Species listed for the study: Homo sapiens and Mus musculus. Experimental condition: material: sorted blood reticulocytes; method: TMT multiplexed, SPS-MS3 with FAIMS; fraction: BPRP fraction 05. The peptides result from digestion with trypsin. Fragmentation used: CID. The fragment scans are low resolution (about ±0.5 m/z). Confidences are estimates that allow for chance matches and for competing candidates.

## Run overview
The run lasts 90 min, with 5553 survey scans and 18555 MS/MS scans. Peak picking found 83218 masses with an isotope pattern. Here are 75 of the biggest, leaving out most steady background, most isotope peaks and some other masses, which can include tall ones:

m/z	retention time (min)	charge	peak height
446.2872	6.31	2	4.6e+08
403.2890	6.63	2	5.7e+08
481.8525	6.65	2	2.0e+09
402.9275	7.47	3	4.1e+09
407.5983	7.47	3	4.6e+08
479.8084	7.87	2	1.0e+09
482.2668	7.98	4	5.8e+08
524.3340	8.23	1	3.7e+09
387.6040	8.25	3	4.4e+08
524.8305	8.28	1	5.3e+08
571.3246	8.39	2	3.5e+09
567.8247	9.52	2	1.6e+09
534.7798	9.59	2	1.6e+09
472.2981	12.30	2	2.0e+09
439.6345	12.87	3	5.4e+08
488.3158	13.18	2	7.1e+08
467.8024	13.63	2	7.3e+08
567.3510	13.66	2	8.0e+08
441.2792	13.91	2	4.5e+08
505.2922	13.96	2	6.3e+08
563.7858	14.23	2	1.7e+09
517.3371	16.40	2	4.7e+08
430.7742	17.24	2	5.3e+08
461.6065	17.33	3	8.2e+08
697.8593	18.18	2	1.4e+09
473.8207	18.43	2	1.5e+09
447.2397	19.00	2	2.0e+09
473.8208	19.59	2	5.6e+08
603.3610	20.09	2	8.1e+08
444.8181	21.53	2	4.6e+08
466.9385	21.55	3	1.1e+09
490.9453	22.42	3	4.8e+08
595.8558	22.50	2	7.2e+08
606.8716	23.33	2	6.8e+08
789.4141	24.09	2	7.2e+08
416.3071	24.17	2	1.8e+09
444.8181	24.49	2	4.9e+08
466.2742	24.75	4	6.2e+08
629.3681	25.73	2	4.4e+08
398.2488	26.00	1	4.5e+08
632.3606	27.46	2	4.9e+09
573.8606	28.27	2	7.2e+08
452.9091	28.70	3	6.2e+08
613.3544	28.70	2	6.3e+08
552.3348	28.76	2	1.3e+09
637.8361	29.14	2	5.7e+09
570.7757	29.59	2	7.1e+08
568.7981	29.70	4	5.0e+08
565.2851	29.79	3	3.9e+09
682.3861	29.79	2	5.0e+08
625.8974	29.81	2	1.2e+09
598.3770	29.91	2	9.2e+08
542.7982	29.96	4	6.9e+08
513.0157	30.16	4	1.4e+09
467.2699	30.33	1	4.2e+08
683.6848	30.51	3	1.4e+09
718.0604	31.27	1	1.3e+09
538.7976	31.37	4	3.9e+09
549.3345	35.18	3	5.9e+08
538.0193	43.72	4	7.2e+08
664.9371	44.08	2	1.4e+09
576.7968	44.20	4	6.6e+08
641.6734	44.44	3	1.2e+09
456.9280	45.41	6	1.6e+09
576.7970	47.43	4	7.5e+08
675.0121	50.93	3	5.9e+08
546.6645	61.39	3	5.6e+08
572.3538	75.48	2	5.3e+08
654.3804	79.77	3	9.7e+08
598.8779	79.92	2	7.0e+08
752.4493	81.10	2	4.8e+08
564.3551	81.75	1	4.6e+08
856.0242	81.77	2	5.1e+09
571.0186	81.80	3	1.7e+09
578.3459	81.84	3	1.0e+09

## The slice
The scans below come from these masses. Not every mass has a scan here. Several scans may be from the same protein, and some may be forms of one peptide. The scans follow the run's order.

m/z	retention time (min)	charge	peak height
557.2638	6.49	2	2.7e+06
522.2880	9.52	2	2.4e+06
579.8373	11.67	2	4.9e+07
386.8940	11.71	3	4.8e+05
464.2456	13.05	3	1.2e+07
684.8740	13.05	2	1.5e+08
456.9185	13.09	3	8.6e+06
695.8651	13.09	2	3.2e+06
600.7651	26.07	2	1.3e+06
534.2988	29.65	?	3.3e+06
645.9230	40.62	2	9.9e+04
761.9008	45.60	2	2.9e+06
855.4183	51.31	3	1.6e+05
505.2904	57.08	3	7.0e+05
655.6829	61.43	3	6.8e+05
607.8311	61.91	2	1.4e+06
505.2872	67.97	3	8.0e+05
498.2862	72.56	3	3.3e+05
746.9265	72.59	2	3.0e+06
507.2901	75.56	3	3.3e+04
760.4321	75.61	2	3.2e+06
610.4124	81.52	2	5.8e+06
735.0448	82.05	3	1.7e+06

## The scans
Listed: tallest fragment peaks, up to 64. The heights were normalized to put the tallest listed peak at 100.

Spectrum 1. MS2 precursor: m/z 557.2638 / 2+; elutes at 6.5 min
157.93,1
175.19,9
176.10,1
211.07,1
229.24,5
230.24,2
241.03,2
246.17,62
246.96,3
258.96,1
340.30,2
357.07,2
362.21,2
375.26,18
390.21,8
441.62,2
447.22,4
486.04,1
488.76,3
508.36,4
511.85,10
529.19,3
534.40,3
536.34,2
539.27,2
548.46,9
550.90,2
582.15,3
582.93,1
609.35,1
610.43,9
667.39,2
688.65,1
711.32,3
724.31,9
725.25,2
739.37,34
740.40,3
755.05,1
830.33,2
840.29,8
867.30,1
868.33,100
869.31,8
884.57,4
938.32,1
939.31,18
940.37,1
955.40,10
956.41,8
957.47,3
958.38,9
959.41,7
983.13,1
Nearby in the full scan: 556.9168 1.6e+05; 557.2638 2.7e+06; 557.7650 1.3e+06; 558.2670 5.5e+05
What it could be:
#1 (+229.16)-C(+57.02)GYEEAR (confidence 0.99)
Protein: Methionine--tRNA ligase, cytoplasmic (Mars1, Q68FL6)
Labelled peaks: 175.19: y1; 229.24: y2-NH3; 246.17: y2; 362.21: a1; 375.26: y3; 390.21: b1; 447.22: b2; 548.46: parent-H2O++; 582.15: a3; 610.43: b3; 667.39: y5; 711.32: a4; 724.31: y6; 725.25: y6 13C; 739.37: b4; 740.40: b4 13C; 840.29: a5; 868.33: b5; 869.31: b5 13C; 939.31: b6; 940.37: b6 13C

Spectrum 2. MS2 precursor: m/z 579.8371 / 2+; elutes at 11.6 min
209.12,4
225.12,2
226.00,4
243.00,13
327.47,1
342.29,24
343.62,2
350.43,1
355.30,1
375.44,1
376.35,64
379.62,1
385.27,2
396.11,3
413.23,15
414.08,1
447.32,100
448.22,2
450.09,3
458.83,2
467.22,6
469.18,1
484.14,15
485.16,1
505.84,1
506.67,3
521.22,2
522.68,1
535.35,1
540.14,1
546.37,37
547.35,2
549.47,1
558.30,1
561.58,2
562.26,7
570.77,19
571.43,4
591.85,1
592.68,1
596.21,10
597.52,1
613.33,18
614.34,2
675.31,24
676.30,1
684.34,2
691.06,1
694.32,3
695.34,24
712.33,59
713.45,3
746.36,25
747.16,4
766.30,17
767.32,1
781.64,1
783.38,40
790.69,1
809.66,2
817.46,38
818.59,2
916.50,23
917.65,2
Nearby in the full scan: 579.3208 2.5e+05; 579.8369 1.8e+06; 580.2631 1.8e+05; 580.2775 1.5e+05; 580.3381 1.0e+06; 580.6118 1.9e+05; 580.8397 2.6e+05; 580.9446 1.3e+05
What it could be:
#1 NQVAAEVAK(+229.16) (confidence 0.99)
Protein: Methionine--tRNA ligase, cytoplasmic (Mars1, Q68FL6)
Labelled peaks: 226.00: b2-NH3; 243.00: b2; 342.29: b3; 376.35: y1; 396.11: b4-NH3; 413.23: b4; 414.08: b4 13C; 447.32: y2; 448.22: y2 13C; 458.83: y7++; 467.22: b5-NH3; 484.14: b5; 485.16: b5 13C; 546.37: y3; 547.35: y3 13C; 570.77: parent-H2O++; 596.21: b6-NH3; 613.33: b6; 614.34: b6 13C; 675.31: y4; 676.30: y4 13C; 684.34: a7; 694.32: b7-H2O; 695.34: b7-NH3; 712.33: b7; 713.45: b7 13C; 746.36: y5; 766.30: b8-NH3; 767.32: b8-NH3 13C; 783.38: b8; 817.46: y6; 818.59: y6 13C; 916.50: y7; 917.65: y7 13C

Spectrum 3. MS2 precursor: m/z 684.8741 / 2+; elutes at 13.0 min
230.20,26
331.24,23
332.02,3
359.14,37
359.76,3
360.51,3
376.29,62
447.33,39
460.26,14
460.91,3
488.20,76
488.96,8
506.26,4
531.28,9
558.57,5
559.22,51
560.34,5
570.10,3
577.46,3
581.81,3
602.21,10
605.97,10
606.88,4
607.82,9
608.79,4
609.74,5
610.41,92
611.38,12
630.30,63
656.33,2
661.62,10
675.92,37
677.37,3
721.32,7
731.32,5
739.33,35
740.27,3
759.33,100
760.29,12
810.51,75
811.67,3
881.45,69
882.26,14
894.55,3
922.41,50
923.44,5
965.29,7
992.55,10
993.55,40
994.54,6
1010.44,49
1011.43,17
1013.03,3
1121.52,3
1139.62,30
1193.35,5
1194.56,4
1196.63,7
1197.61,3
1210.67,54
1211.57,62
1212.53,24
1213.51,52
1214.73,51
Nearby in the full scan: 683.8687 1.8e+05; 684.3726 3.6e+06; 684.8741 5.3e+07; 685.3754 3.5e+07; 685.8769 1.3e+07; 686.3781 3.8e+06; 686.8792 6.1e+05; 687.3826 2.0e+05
What it could be:
#1 (+229.16)-EEAAEYAK(+229.16) (confidence 0.99)
Protein: Small ribosomal subunit protein eS6 (Rps6, P62754)
Labelled peaks: 331.24: a1; 359.14: b1; 376.29: y1; 447.33: y2; 460.26: a2; 488.20: b2; 531.28: a3; 559.22: b3; 560.34: b3 13C; 602.21: a4; 610.41: y3; 611.38: y3 13C; 630.30: b4; 675.92: parent-H2O++; 721.32: y4-H2O; 731.32: a5; 739.33: y4; 740.27: y4 13C; 759.33: b5; 760.29: b5 13C; 810.51: y5; 811.67: y5 13C; 881.45: y6; 882.26: y6 13C; 922.41: b6; 923.44: b6 13C; 992.55: y7-H2O; 993.55: b7; 994.54: b7 13C; 1010.44: y7; 1011.43: y7 13C

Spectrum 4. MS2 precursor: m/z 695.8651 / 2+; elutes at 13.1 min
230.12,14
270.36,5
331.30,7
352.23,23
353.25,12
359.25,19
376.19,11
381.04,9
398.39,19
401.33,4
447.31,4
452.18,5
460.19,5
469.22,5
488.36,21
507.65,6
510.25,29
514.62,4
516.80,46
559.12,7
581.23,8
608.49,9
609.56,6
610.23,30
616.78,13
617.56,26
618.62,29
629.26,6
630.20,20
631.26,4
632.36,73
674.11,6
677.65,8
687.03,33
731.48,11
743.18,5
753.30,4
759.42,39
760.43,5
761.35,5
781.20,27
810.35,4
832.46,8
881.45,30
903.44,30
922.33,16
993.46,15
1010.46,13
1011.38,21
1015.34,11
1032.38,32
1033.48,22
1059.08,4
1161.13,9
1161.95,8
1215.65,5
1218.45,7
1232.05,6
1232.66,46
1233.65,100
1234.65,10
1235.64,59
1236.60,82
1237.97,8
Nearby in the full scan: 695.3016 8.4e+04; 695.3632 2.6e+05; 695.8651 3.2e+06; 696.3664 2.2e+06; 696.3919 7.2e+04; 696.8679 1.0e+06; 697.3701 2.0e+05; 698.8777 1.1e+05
Compared with scan 3, the neutral mass is about 21.98 Da heavier. Shared peaks include that scan's b3, b4, y1, y2 and y3. Shifted by that mass: scan 3's b5 to 781.20, b7 to 1015.34, y4 to 761.35, y5 to 832.46, y6 to 903.44.
What it could be:
#1 (+229.16)-EEAAEYAK(+229.16), carrying a sodium ion in place of a proton (+21.982 Da) at an undetermined site (confidence 0.90)
Protein: Small ribosomal subunit protein eS6 (Rps6, P62754)
Labelled peaks: 359.25: b1 or y1-NH3; 376.19: y1; 381.04: y4++; 447.31: y2; 452.18: y6++; 460.19: a2; 507.65: y7-H2O++; 516.80: y7++; 559.12: b3; 610.23: y3; 630.20: b4; 631.26: b4 13C; 687.03: parent-H2O++; 743.18: y4-H2O; 753.30: a5; 761.35: y4; 781.20: b5; 832.46: y5; 903.44: y6; 1015.34: b7; 1032.38: y7; 1033.48: y7 13C

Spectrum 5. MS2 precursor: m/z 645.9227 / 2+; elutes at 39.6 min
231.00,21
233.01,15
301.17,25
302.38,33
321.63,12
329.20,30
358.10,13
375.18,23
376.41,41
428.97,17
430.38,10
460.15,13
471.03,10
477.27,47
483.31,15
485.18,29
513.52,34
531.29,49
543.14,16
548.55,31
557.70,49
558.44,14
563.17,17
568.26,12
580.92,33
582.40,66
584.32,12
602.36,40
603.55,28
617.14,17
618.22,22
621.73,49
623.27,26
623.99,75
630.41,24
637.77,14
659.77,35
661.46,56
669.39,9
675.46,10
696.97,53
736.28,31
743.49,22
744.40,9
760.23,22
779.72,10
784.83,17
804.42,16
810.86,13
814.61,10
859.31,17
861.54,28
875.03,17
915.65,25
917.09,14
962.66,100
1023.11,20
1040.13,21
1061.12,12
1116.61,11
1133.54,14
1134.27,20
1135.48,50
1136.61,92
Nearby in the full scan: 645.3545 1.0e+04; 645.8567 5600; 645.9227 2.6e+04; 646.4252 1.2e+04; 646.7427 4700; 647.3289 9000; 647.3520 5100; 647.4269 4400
What it could be:
#1 (+229.16)-VTTVLATK(+229.16) (confidence 0.99)
Protein: Vacuolar protein sorting 13D (Vps13d, B1ART2)
Labelled peaks: 301.17: a1; 329.20: b1; 376.41: y1; 430.38: b2; 477.27: y2; 531.29: b3; 548.55: y3; 630.41: b4; 661.46: y4; 743.49: b5; 744.40: b5 13C; 814.61: b6; 861.54: y6; 915.65: b7; 962.66: y7

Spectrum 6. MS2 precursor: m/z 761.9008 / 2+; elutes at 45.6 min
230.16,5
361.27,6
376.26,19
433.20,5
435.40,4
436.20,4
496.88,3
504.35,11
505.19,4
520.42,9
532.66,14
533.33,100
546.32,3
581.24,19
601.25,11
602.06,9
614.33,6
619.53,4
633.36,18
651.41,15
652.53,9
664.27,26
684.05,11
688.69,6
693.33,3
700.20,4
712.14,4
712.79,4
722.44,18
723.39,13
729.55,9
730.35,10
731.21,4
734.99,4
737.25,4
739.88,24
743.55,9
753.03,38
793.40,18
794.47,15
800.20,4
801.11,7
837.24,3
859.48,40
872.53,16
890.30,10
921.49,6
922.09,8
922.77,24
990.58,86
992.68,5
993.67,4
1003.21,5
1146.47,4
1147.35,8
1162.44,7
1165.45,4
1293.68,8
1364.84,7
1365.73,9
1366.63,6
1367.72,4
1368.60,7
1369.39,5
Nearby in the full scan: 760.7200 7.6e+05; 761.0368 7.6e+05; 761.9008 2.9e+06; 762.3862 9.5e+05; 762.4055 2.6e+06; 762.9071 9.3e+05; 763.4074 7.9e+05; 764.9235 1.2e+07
What it could be:
#1 (+229.16)-MGDMPELSGK(+229.16) (confidence 0.95)
Protein: Upstream-binding protein 1 (Ubp1, Q811S7)
Labelled peaks: 361.27: b1; 376.26: y1; 433.20: y2; 520.42: y3; 533.33: b3; 633.36: y4; 664.27: b4; 753.03: parent-H2O++; 859.48: y6; 890.30: b6; 990.58: y7; 1162.44: y9

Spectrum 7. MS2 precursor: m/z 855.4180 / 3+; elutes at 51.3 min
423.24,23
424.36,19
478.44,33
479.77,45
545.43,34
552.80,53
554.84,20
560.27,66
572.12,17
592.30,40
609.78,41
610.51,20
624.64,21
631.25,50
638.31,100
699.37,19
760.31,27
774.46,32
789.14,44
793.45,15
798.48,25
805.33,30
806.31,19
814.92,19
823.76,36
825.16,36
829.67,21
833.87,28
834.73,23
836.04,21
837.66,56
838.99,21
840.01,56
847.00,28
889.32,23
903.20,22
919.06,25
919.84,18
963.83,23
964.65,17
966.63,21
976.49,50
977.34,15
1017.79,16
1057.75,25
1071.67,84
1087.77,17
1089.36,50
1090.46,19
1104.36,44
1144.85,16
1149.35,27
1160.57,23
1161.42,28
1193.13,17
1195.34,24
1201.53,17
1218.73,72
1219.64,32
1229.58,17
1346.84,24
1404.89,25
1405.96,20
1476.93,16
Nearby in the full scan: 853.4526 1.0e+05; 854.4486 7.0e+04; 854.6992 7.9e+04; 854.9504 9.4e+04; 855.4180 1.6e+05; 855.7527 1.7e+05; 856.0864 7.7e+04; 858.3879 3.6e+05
What it could be:
#1 (+229.16)-TFC(+57.02)PPSGLASVNSQEEAHFTR (confidence 0.99)
Protein: Vacuolar protein sorting 13D (Vps13d, B1ART2)
Labelled peaks: 423.24: y3; 478.44: b2; 552.80: y9++; 560.27: y4; 609.78: y10++; 624.64: b10++; 631.25: y5; 638.31: b3; 760.31: y6; 774.46: b13++; 823.76: y15++; 829.67: b14-H2O++; 889.32: y7; 903.20: b15++; 963.83: y18++; 976.49: b7; 977.34: b7 13C; 1071.67: b18++; 1089.36: b8; 1090.46: b8 13C; 1104.36: y9; 1160.57: b9; 1218.73: y10; 1219.64: y10 13C; 1229.58: b10-H2O; 1346.84: b11

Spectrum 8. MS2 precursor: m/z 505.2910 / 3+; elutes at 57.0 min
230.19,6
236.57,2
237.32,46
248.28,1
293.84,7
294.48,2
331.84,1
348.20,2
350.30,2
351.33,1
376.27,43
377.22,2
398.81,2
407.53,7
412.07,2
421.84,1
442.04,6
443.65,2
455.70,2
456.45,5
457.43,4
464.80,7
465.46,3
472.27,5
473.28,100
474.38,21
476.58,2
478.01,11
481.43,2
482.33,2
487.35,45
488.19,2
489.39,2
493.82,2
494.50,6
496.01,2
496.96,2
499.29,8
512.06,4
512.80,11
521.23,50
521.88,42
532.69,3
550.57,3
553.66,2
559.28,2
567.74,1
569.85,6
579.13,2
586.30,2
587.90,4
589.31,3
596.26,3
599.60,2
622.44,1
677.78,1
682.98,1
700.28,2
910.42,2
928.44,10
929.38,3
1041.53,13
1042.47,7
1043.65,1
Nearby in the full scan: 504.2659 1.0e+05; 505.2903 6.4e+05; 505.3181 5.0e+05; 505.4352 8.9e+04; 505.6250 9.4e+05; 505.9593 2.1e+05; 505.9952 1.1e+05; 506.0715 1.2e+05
What it could be:
#1 SSQHLFLDLPK(+229.16) (confidence 0.98)
Protein: Methionine--tRNA ligase, cytoplasmic (Mars1, Q68FL6)
Labelled peaks: 237.32: y2++; 293.84: y3++; 376.27: y1; 377.22: y1 13C; 464.80: b8++; 473.28: y2; 474.38: y2 13C; 499.29: parent-H2O+++; 521.23: b9++; 569.85: b10++; 586.30: y3; 928.44: b8; 929.38: b8 13C; 1041.53: b9; 1042.47: b9 13C

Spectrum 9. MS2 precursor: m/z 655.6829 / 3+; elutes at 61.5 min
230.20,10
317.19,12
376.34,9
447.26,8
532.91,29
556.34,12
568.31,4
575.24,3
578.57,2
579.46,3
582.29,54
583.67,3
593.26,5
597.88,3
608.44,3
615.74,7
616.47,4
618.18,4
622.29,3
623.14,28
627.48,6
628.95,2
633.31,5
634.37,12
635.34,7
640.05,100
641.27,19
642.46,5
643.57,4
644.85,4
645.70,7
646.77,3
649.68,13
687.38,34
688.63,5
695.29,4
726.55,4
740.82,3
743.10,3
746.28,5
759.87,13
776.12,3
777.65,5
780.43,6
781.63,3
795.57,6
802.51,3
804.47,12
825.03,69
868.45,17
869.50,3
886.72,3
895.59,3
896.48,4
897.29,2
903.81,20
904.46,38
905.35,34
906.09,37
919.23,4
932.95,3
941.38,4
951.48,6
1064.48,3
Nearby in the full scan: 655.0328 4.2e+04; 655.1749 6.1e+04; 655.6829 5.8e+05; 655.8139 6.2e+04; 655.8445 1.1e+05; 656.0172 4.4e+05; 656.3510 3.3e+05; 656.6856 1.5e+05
What it could be:
#1 (+229.16)-SPASDTYIVFGEAK(+229.16) and a sodium ion in place of a proton (+21.982 Da), position not fixed by the fragments (confidence 0.90)
Protein: Nascent polypeptide-associated complex subunit alpha (Naca, Q60817)
Labelled peaks: 317.19: b1; 376.34: y1; 447.26: y2; 532.91: b8++; 582.29: b9++; 640.05: y9++; 649.68: parent-H2O+++; 687.38: b5; 759.87: b12++; 795.57: b13++; 802.51: y5; 825.03: y13++; 951.48: b7; 1064.48: b8

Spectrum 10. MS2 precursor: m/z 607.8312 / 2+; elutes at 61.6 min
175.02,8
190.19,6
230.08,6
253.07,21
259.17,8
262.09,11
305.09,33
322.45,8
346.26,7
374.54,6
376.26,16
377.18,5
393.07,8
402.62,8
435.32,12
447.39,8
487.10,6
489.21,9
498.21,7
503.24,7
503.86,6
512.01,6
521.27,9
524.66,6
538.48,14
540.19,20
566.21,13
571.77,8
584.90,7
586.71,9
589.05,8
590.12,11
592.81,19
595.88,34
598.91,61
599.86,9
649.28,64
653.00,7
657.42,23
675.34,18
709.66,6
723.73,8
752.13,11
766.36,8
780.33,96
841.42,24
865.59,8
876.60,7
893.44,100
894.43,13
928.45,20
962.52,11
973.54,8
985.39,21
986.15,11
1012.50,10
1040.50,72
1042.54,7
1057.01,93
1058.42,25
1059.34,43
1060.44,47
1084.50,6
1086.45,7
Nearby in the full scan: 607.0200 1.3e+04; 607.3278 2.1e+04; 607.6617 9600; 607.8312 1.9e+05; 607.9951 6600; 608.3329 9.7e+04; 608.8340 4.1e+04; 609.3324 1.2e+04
What it could be:
#1 (+229.16)-GSFQMIFR (confidence 0.99)
Protein: Mitochondrial 2-oxodicarboxylate carrier (Slc25a21, Q8BZ09)
Labelled peaks: 175.02: y1; 259.17: a1; 305.09: y2-NH3; 346.26: a2; 435.32: y3; 503.24: b3-H2O; 521.27: b3; 566.21: y4; 598.91: parent-H2O++; 649.28: b4; 780.33: b5; 841.42: y6; 893.44: b6; 894.43: b6 13C; 928.45: y7; 1012.50: a7; 1040.50: b7

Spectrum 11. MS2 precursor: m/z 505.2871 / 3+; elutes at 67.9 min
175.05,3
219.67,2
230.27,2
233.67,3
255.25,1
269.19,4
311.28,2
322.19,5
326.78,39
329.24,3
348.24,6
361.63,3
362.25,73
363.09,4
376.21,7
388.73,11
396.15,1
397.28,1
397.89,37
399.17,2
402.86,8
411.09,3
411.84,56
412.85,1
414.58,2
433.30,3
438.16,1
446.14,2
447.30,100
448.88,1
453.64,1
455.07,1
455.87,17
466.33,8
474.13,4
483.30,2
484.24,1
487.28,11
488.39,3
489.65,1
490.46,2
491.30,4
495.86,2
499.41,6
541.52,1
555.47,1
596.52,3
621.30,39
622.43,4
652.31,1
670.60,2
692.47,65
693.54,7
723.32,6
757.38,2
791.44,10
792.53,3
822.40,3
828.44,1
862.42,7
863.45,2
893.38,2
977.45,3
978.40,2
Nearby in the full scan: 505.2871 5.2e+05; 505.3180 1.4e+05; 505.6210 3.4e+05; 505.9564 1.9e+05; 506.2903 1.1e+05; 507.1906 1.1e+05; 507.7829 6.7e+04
What it could be:
#1 (+229.16)-VHADAVALWFR (confidence 0.99)
Protein: AP-4 complex subunit epsilon-1 (Ap4e1, Q80V94)
Labelled peaks: 175.05: y1; 233.67: b2++; 269.19: b3++; 322.19: y2; 326.78: b4++; 329.24: b1; 362.25: b5++; 402.86: b6-H2O++; 411.84: b6++; 447.30: b7++; 466.33: b2; 491.30: y3-NH3; 621.30: y4; 622.43: y4 13C; 692.47: y5; 693.54: y5 13C; 723.32: b5; 791.44: y6; 792.53: y6 13C; 822.40: b6; 862.42: y7; 863.45: y7 13C; 977.45: y8; 978.40: y8 13C

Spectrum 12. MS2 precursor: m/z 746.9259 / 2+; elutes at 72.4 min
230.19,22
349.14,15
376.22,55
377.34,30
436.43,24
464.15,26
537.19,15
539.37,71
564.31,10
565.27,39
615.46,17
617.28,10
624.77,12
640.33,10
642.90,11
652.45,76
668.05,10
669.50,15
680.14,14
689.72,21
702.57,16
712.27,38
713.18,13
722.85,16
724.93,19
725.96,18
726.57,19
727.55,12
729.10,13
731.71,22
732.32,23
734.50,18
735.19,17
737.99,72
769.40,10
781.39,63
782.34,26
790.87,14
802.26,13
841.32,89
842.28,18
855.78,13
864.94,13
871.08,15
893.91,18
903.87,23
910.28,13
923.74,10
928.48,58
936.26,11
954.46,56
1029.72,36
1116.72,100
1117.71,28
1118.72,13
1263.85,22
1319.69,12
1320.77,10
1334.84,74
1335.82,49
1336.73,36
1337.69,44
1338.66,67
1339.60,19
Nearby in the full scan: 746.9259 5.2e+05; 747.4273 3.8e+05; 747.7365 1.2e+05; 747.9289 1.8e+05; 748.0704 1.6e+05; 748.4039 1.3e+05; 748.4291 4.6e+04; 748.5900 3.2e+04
What it could be:
#1 (+229.16)-FSTFELYK(+229.16) (confidence 0.99)
Protein: Mitochondrial 2-oxodicarboxylate carrier (Slc25a21, Q8BZ09)
Labelled peaks: 349.14: a1; 376.22: y1; 436.43: a2; 464.15: b2; 537.19: a3; 539.37: y2; 565.27: b3; 652.45: y3; 712.27: b4; 713.18: b4 13C; 737.99: parent-H2O++; 781.39: y4; 782.34: y4 13C; 841.32: b5; 842.28: b5 13C; 928.48: y5; 954.46: b6; 1029.72: y6; 1116.72: y7; 1117.71: y7 13C

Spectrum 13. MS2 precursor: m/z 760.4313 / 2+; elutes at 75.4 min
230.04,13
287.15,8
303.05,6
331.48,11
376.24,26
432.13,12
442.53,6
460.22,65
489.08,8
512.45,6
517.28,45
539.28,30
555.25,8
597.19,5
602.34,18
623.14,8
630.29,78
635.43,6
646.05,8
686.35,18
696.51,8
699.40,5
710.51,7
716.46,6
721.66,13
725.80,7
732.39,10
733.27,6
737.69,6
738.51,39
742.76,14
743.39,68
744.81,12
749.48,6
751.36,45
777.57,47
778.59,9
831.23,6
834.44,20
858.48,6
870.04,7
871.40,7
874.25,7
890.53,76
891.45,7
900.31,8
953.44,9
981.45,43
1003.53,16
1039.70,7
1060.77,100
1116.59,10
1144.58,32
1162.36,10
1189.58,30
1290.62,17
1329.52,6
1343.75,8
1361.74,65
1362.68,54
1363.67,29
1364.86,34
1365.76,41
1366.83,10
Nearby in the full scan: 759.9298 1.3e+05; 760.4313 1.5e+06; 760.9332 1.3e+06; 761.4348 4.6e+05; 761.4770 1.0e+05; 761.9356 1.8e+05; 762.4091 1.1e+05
What it could be:
#1 (+229.16)-TEGLFGFYK(+229.16) (confidence 0.99)
Protein: Mitochondrial 2-oxodicarboxylate carrier (Slc25a21, Q8BZ09)
Labelled peaks: 303.05: a1; 376.24: y1; 432.13: a2; 460.22: b2; 517.28: b3; 539.28: y2; 602.34: a4; 630.29: b4; 686.35: y3; 743.39: y4; 749.48: a5; 751.36: parent-H2O++; 834.44: b6; 890.53: y5; 891.45: y5 13C; 981.45: b7; 1003.53: y6; 1060.77: y7; 1116.59: a8; 1144.58: b8; 1189.58: y8

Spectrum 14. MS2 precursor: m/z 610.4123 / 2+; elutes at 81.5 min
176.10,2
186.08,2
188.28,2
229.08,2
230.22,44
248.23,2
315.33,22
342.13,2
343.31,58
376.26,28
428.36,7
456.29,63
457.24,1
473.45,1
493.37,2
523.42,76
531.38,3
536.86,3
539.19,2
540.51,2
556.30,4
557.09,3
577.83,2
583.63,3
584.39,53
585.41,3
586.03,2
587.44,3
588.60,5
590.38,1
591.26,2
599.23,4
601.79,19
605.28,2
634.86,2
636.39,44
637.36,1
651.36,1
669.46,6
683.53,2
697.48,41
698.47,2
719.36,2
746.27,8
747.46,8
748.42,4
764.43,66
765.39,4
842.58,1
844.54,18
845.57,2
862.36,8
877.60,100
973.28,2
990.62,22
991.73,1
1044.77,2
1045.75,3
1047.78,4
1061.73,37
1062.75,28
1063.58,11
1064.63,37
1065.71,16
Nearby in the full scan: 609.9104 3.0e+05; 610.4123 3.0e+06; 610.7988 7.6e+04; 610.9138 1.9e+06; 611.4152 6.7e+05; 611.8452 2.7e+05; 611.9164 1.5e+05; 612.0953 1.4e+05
What it could be:
#1 (+229.16)-IPPPIPK(+229.16) (confidence 0.25)
#2 (+229.16)-LPPPLPK(+229.16) (confidence 0.25)
#3 (+229.16)-IPPPLPK(+229.16) (confidence 0.25)
Protein: Disks large-associated protein 2 (Dlgap2, Q8BJ42) (or a close relative)
Labelled peaks, assuming the first: 315.33: a1; 342.13: y4++; 343.31: b1; 376.26: y1; 456.29: y2-NH3; 457.24: y2-NH3 13C; 683.53: y4; 747.46: b5; 748.42: b5 13C; 844.54: b6; 845.57: b6 13C; 877.60: y6

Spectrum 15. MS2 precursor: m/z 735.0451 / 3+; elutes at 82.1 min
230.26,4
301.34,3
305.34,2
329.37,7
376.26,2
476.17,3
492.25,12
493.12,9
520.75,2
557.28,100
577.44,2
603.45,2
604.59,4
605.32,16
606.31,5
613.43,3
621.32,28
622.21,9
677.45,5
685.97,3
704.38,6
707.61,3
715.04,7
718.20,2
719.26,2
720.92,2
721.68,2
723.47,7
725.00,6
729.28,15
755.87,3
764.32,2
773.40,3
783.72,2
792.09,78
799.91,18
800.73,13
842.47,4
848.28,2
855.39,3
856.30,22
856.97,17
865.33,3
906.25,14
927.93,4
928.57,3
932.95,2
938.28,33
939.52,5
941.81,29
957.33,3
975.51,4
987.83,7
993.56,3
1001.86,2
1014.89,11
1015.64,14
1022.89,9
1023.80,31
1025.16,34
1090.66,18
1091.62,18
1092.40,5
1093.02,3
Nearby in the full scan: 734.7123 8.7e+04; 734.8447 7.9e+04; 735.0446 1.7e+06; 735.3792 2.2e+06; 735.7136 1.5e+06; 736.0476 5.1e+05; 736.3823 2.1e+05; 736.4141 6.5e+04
What it could be:
#1 (+229.16)-VFEVSLADLQNDEVAFR with a sodium ion in place of a proton (+21.982 Da) (unlocalised) (confidence 0.90)
Protein: Small ribosomal subunit protein eS1 (Rps3a, P97351)
Labelled peaks: 329.37: b1; 476.17: b2; 492.25: y4; 557.28: b8++; 605.32: b3; 606.31: b3 13C; 613.43: b9++; 621.32: y5; 622.21: y5 13C; 677.45: b10++; 704.38: b4; 729.28: parent-H2O+++; 773.40: b5-H2O; 792.09: b12++; 799.91: y14++; 856.30: b13++; 906.25: b14++; 938.28: y16++; 941.81: b15++; 975.51: b7; 1014.89: b16++

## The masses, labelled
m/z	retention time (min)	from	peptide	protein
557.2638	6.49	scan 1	(+229.16)-C(+57.02)GYEEAR	Mars1
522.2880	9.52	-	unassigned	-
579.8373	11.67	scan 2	NQVAAEVAK(+229.16)	Mars1
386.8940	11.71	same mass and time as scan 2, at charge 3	NQVAAEVAK(+229.16)	Mars1
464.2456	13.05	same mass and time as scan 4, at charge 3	(+229.16)-EEAAEYAK(+229.16), carrying a sodium ion in place of a proton (+21.982 Da) at an undetermined site	Rps6
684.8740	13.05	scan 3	(+229.16)-EEAAEYAK(+229.16)	Rps6
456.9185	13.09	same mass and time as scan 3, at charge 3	(+229.16)-EEAAEYAK(+229.16)	Rps6
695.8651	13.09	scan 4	(+229.16)-EEAAEYAK(+229.16), carrying a sodium ion in place of a proton (+21.982 Da) at an undetermined site	Rps6
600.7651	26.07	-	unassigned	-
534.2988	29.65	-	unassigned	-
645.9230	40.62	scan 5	(+229.16)-VTTVLATK(+229.16)	Vps13d
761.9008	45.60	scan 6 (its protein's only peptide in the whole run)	(+229.16)-MGDMPELSGK(+229.16)	Ubp1 (rests on one peptide)
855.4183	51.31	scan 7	(+229.16)-TFC(+57.02)PPSGLASVNSQEEAHFTR	Vps13d
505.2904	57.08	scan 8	SSQHLFLDLPK(+229.16)	Mars1
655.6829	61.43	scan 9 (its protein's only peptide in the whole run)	(+229.16)-SPASDTYIVFGEAK(+229.16) and a sodium ion in place of a proton (+21.982 Da), position not fixed by the fragments	Naca (rests on one peptide)
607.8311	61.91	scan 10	(+229.16)-GSFQMIFR	Slc25a21
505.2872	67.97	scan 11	(+229.16)-VHADAVALWFR	Ap4e1
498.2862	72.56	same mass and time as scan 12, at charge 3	(+229.16)-FSTFELYK(+229.16)	Slc25a21
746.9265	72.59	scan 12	(+229.16)-FSTFELYK(+229.16)	Slc25a21
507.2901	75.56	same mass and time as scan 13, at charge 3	(+229.16)-TEGLFGFYK(+229.16)	Slc25a21
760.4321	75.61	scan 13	(+229.16)-TEGLFGFYK(+229.16)	Slc25a21
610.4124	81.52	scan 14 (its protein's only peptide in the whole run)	(+229.16)-IPPPIPK(+229.16) (I or L uncertain)	Dlgap2 (or a close relative) (rests on one peptide)
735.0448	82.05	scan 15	(+229.16)-VFEVSLADLQNDEVAFR with a sodium ion in place of a proton (+21.982 Da) (unlocalised)	Rps3a

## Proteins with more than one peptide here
- Scans 1, 2 and 8: 3 peptides of Methionine--tRNA ligase, cytoplasmic (Mars1, Q68FL6). These scans cover residues 410-416, 448-458 and 869-877 of its 902 residues.
- Scans 5 and 7: 2 peptides of Vacuolar protein sorting 13D (Vps13d, B1ART2). These scans cover residues 1326-1333 and 1453-1473 of its 4390 residues.
- Scans 10, 12 and 13: 3 peptides of Mitochondrial 2-oxodicarboxylate carrier (Slc25a21, Q8BZ09). These scans cover residues 57-73 and 90-97 of its 298 residues.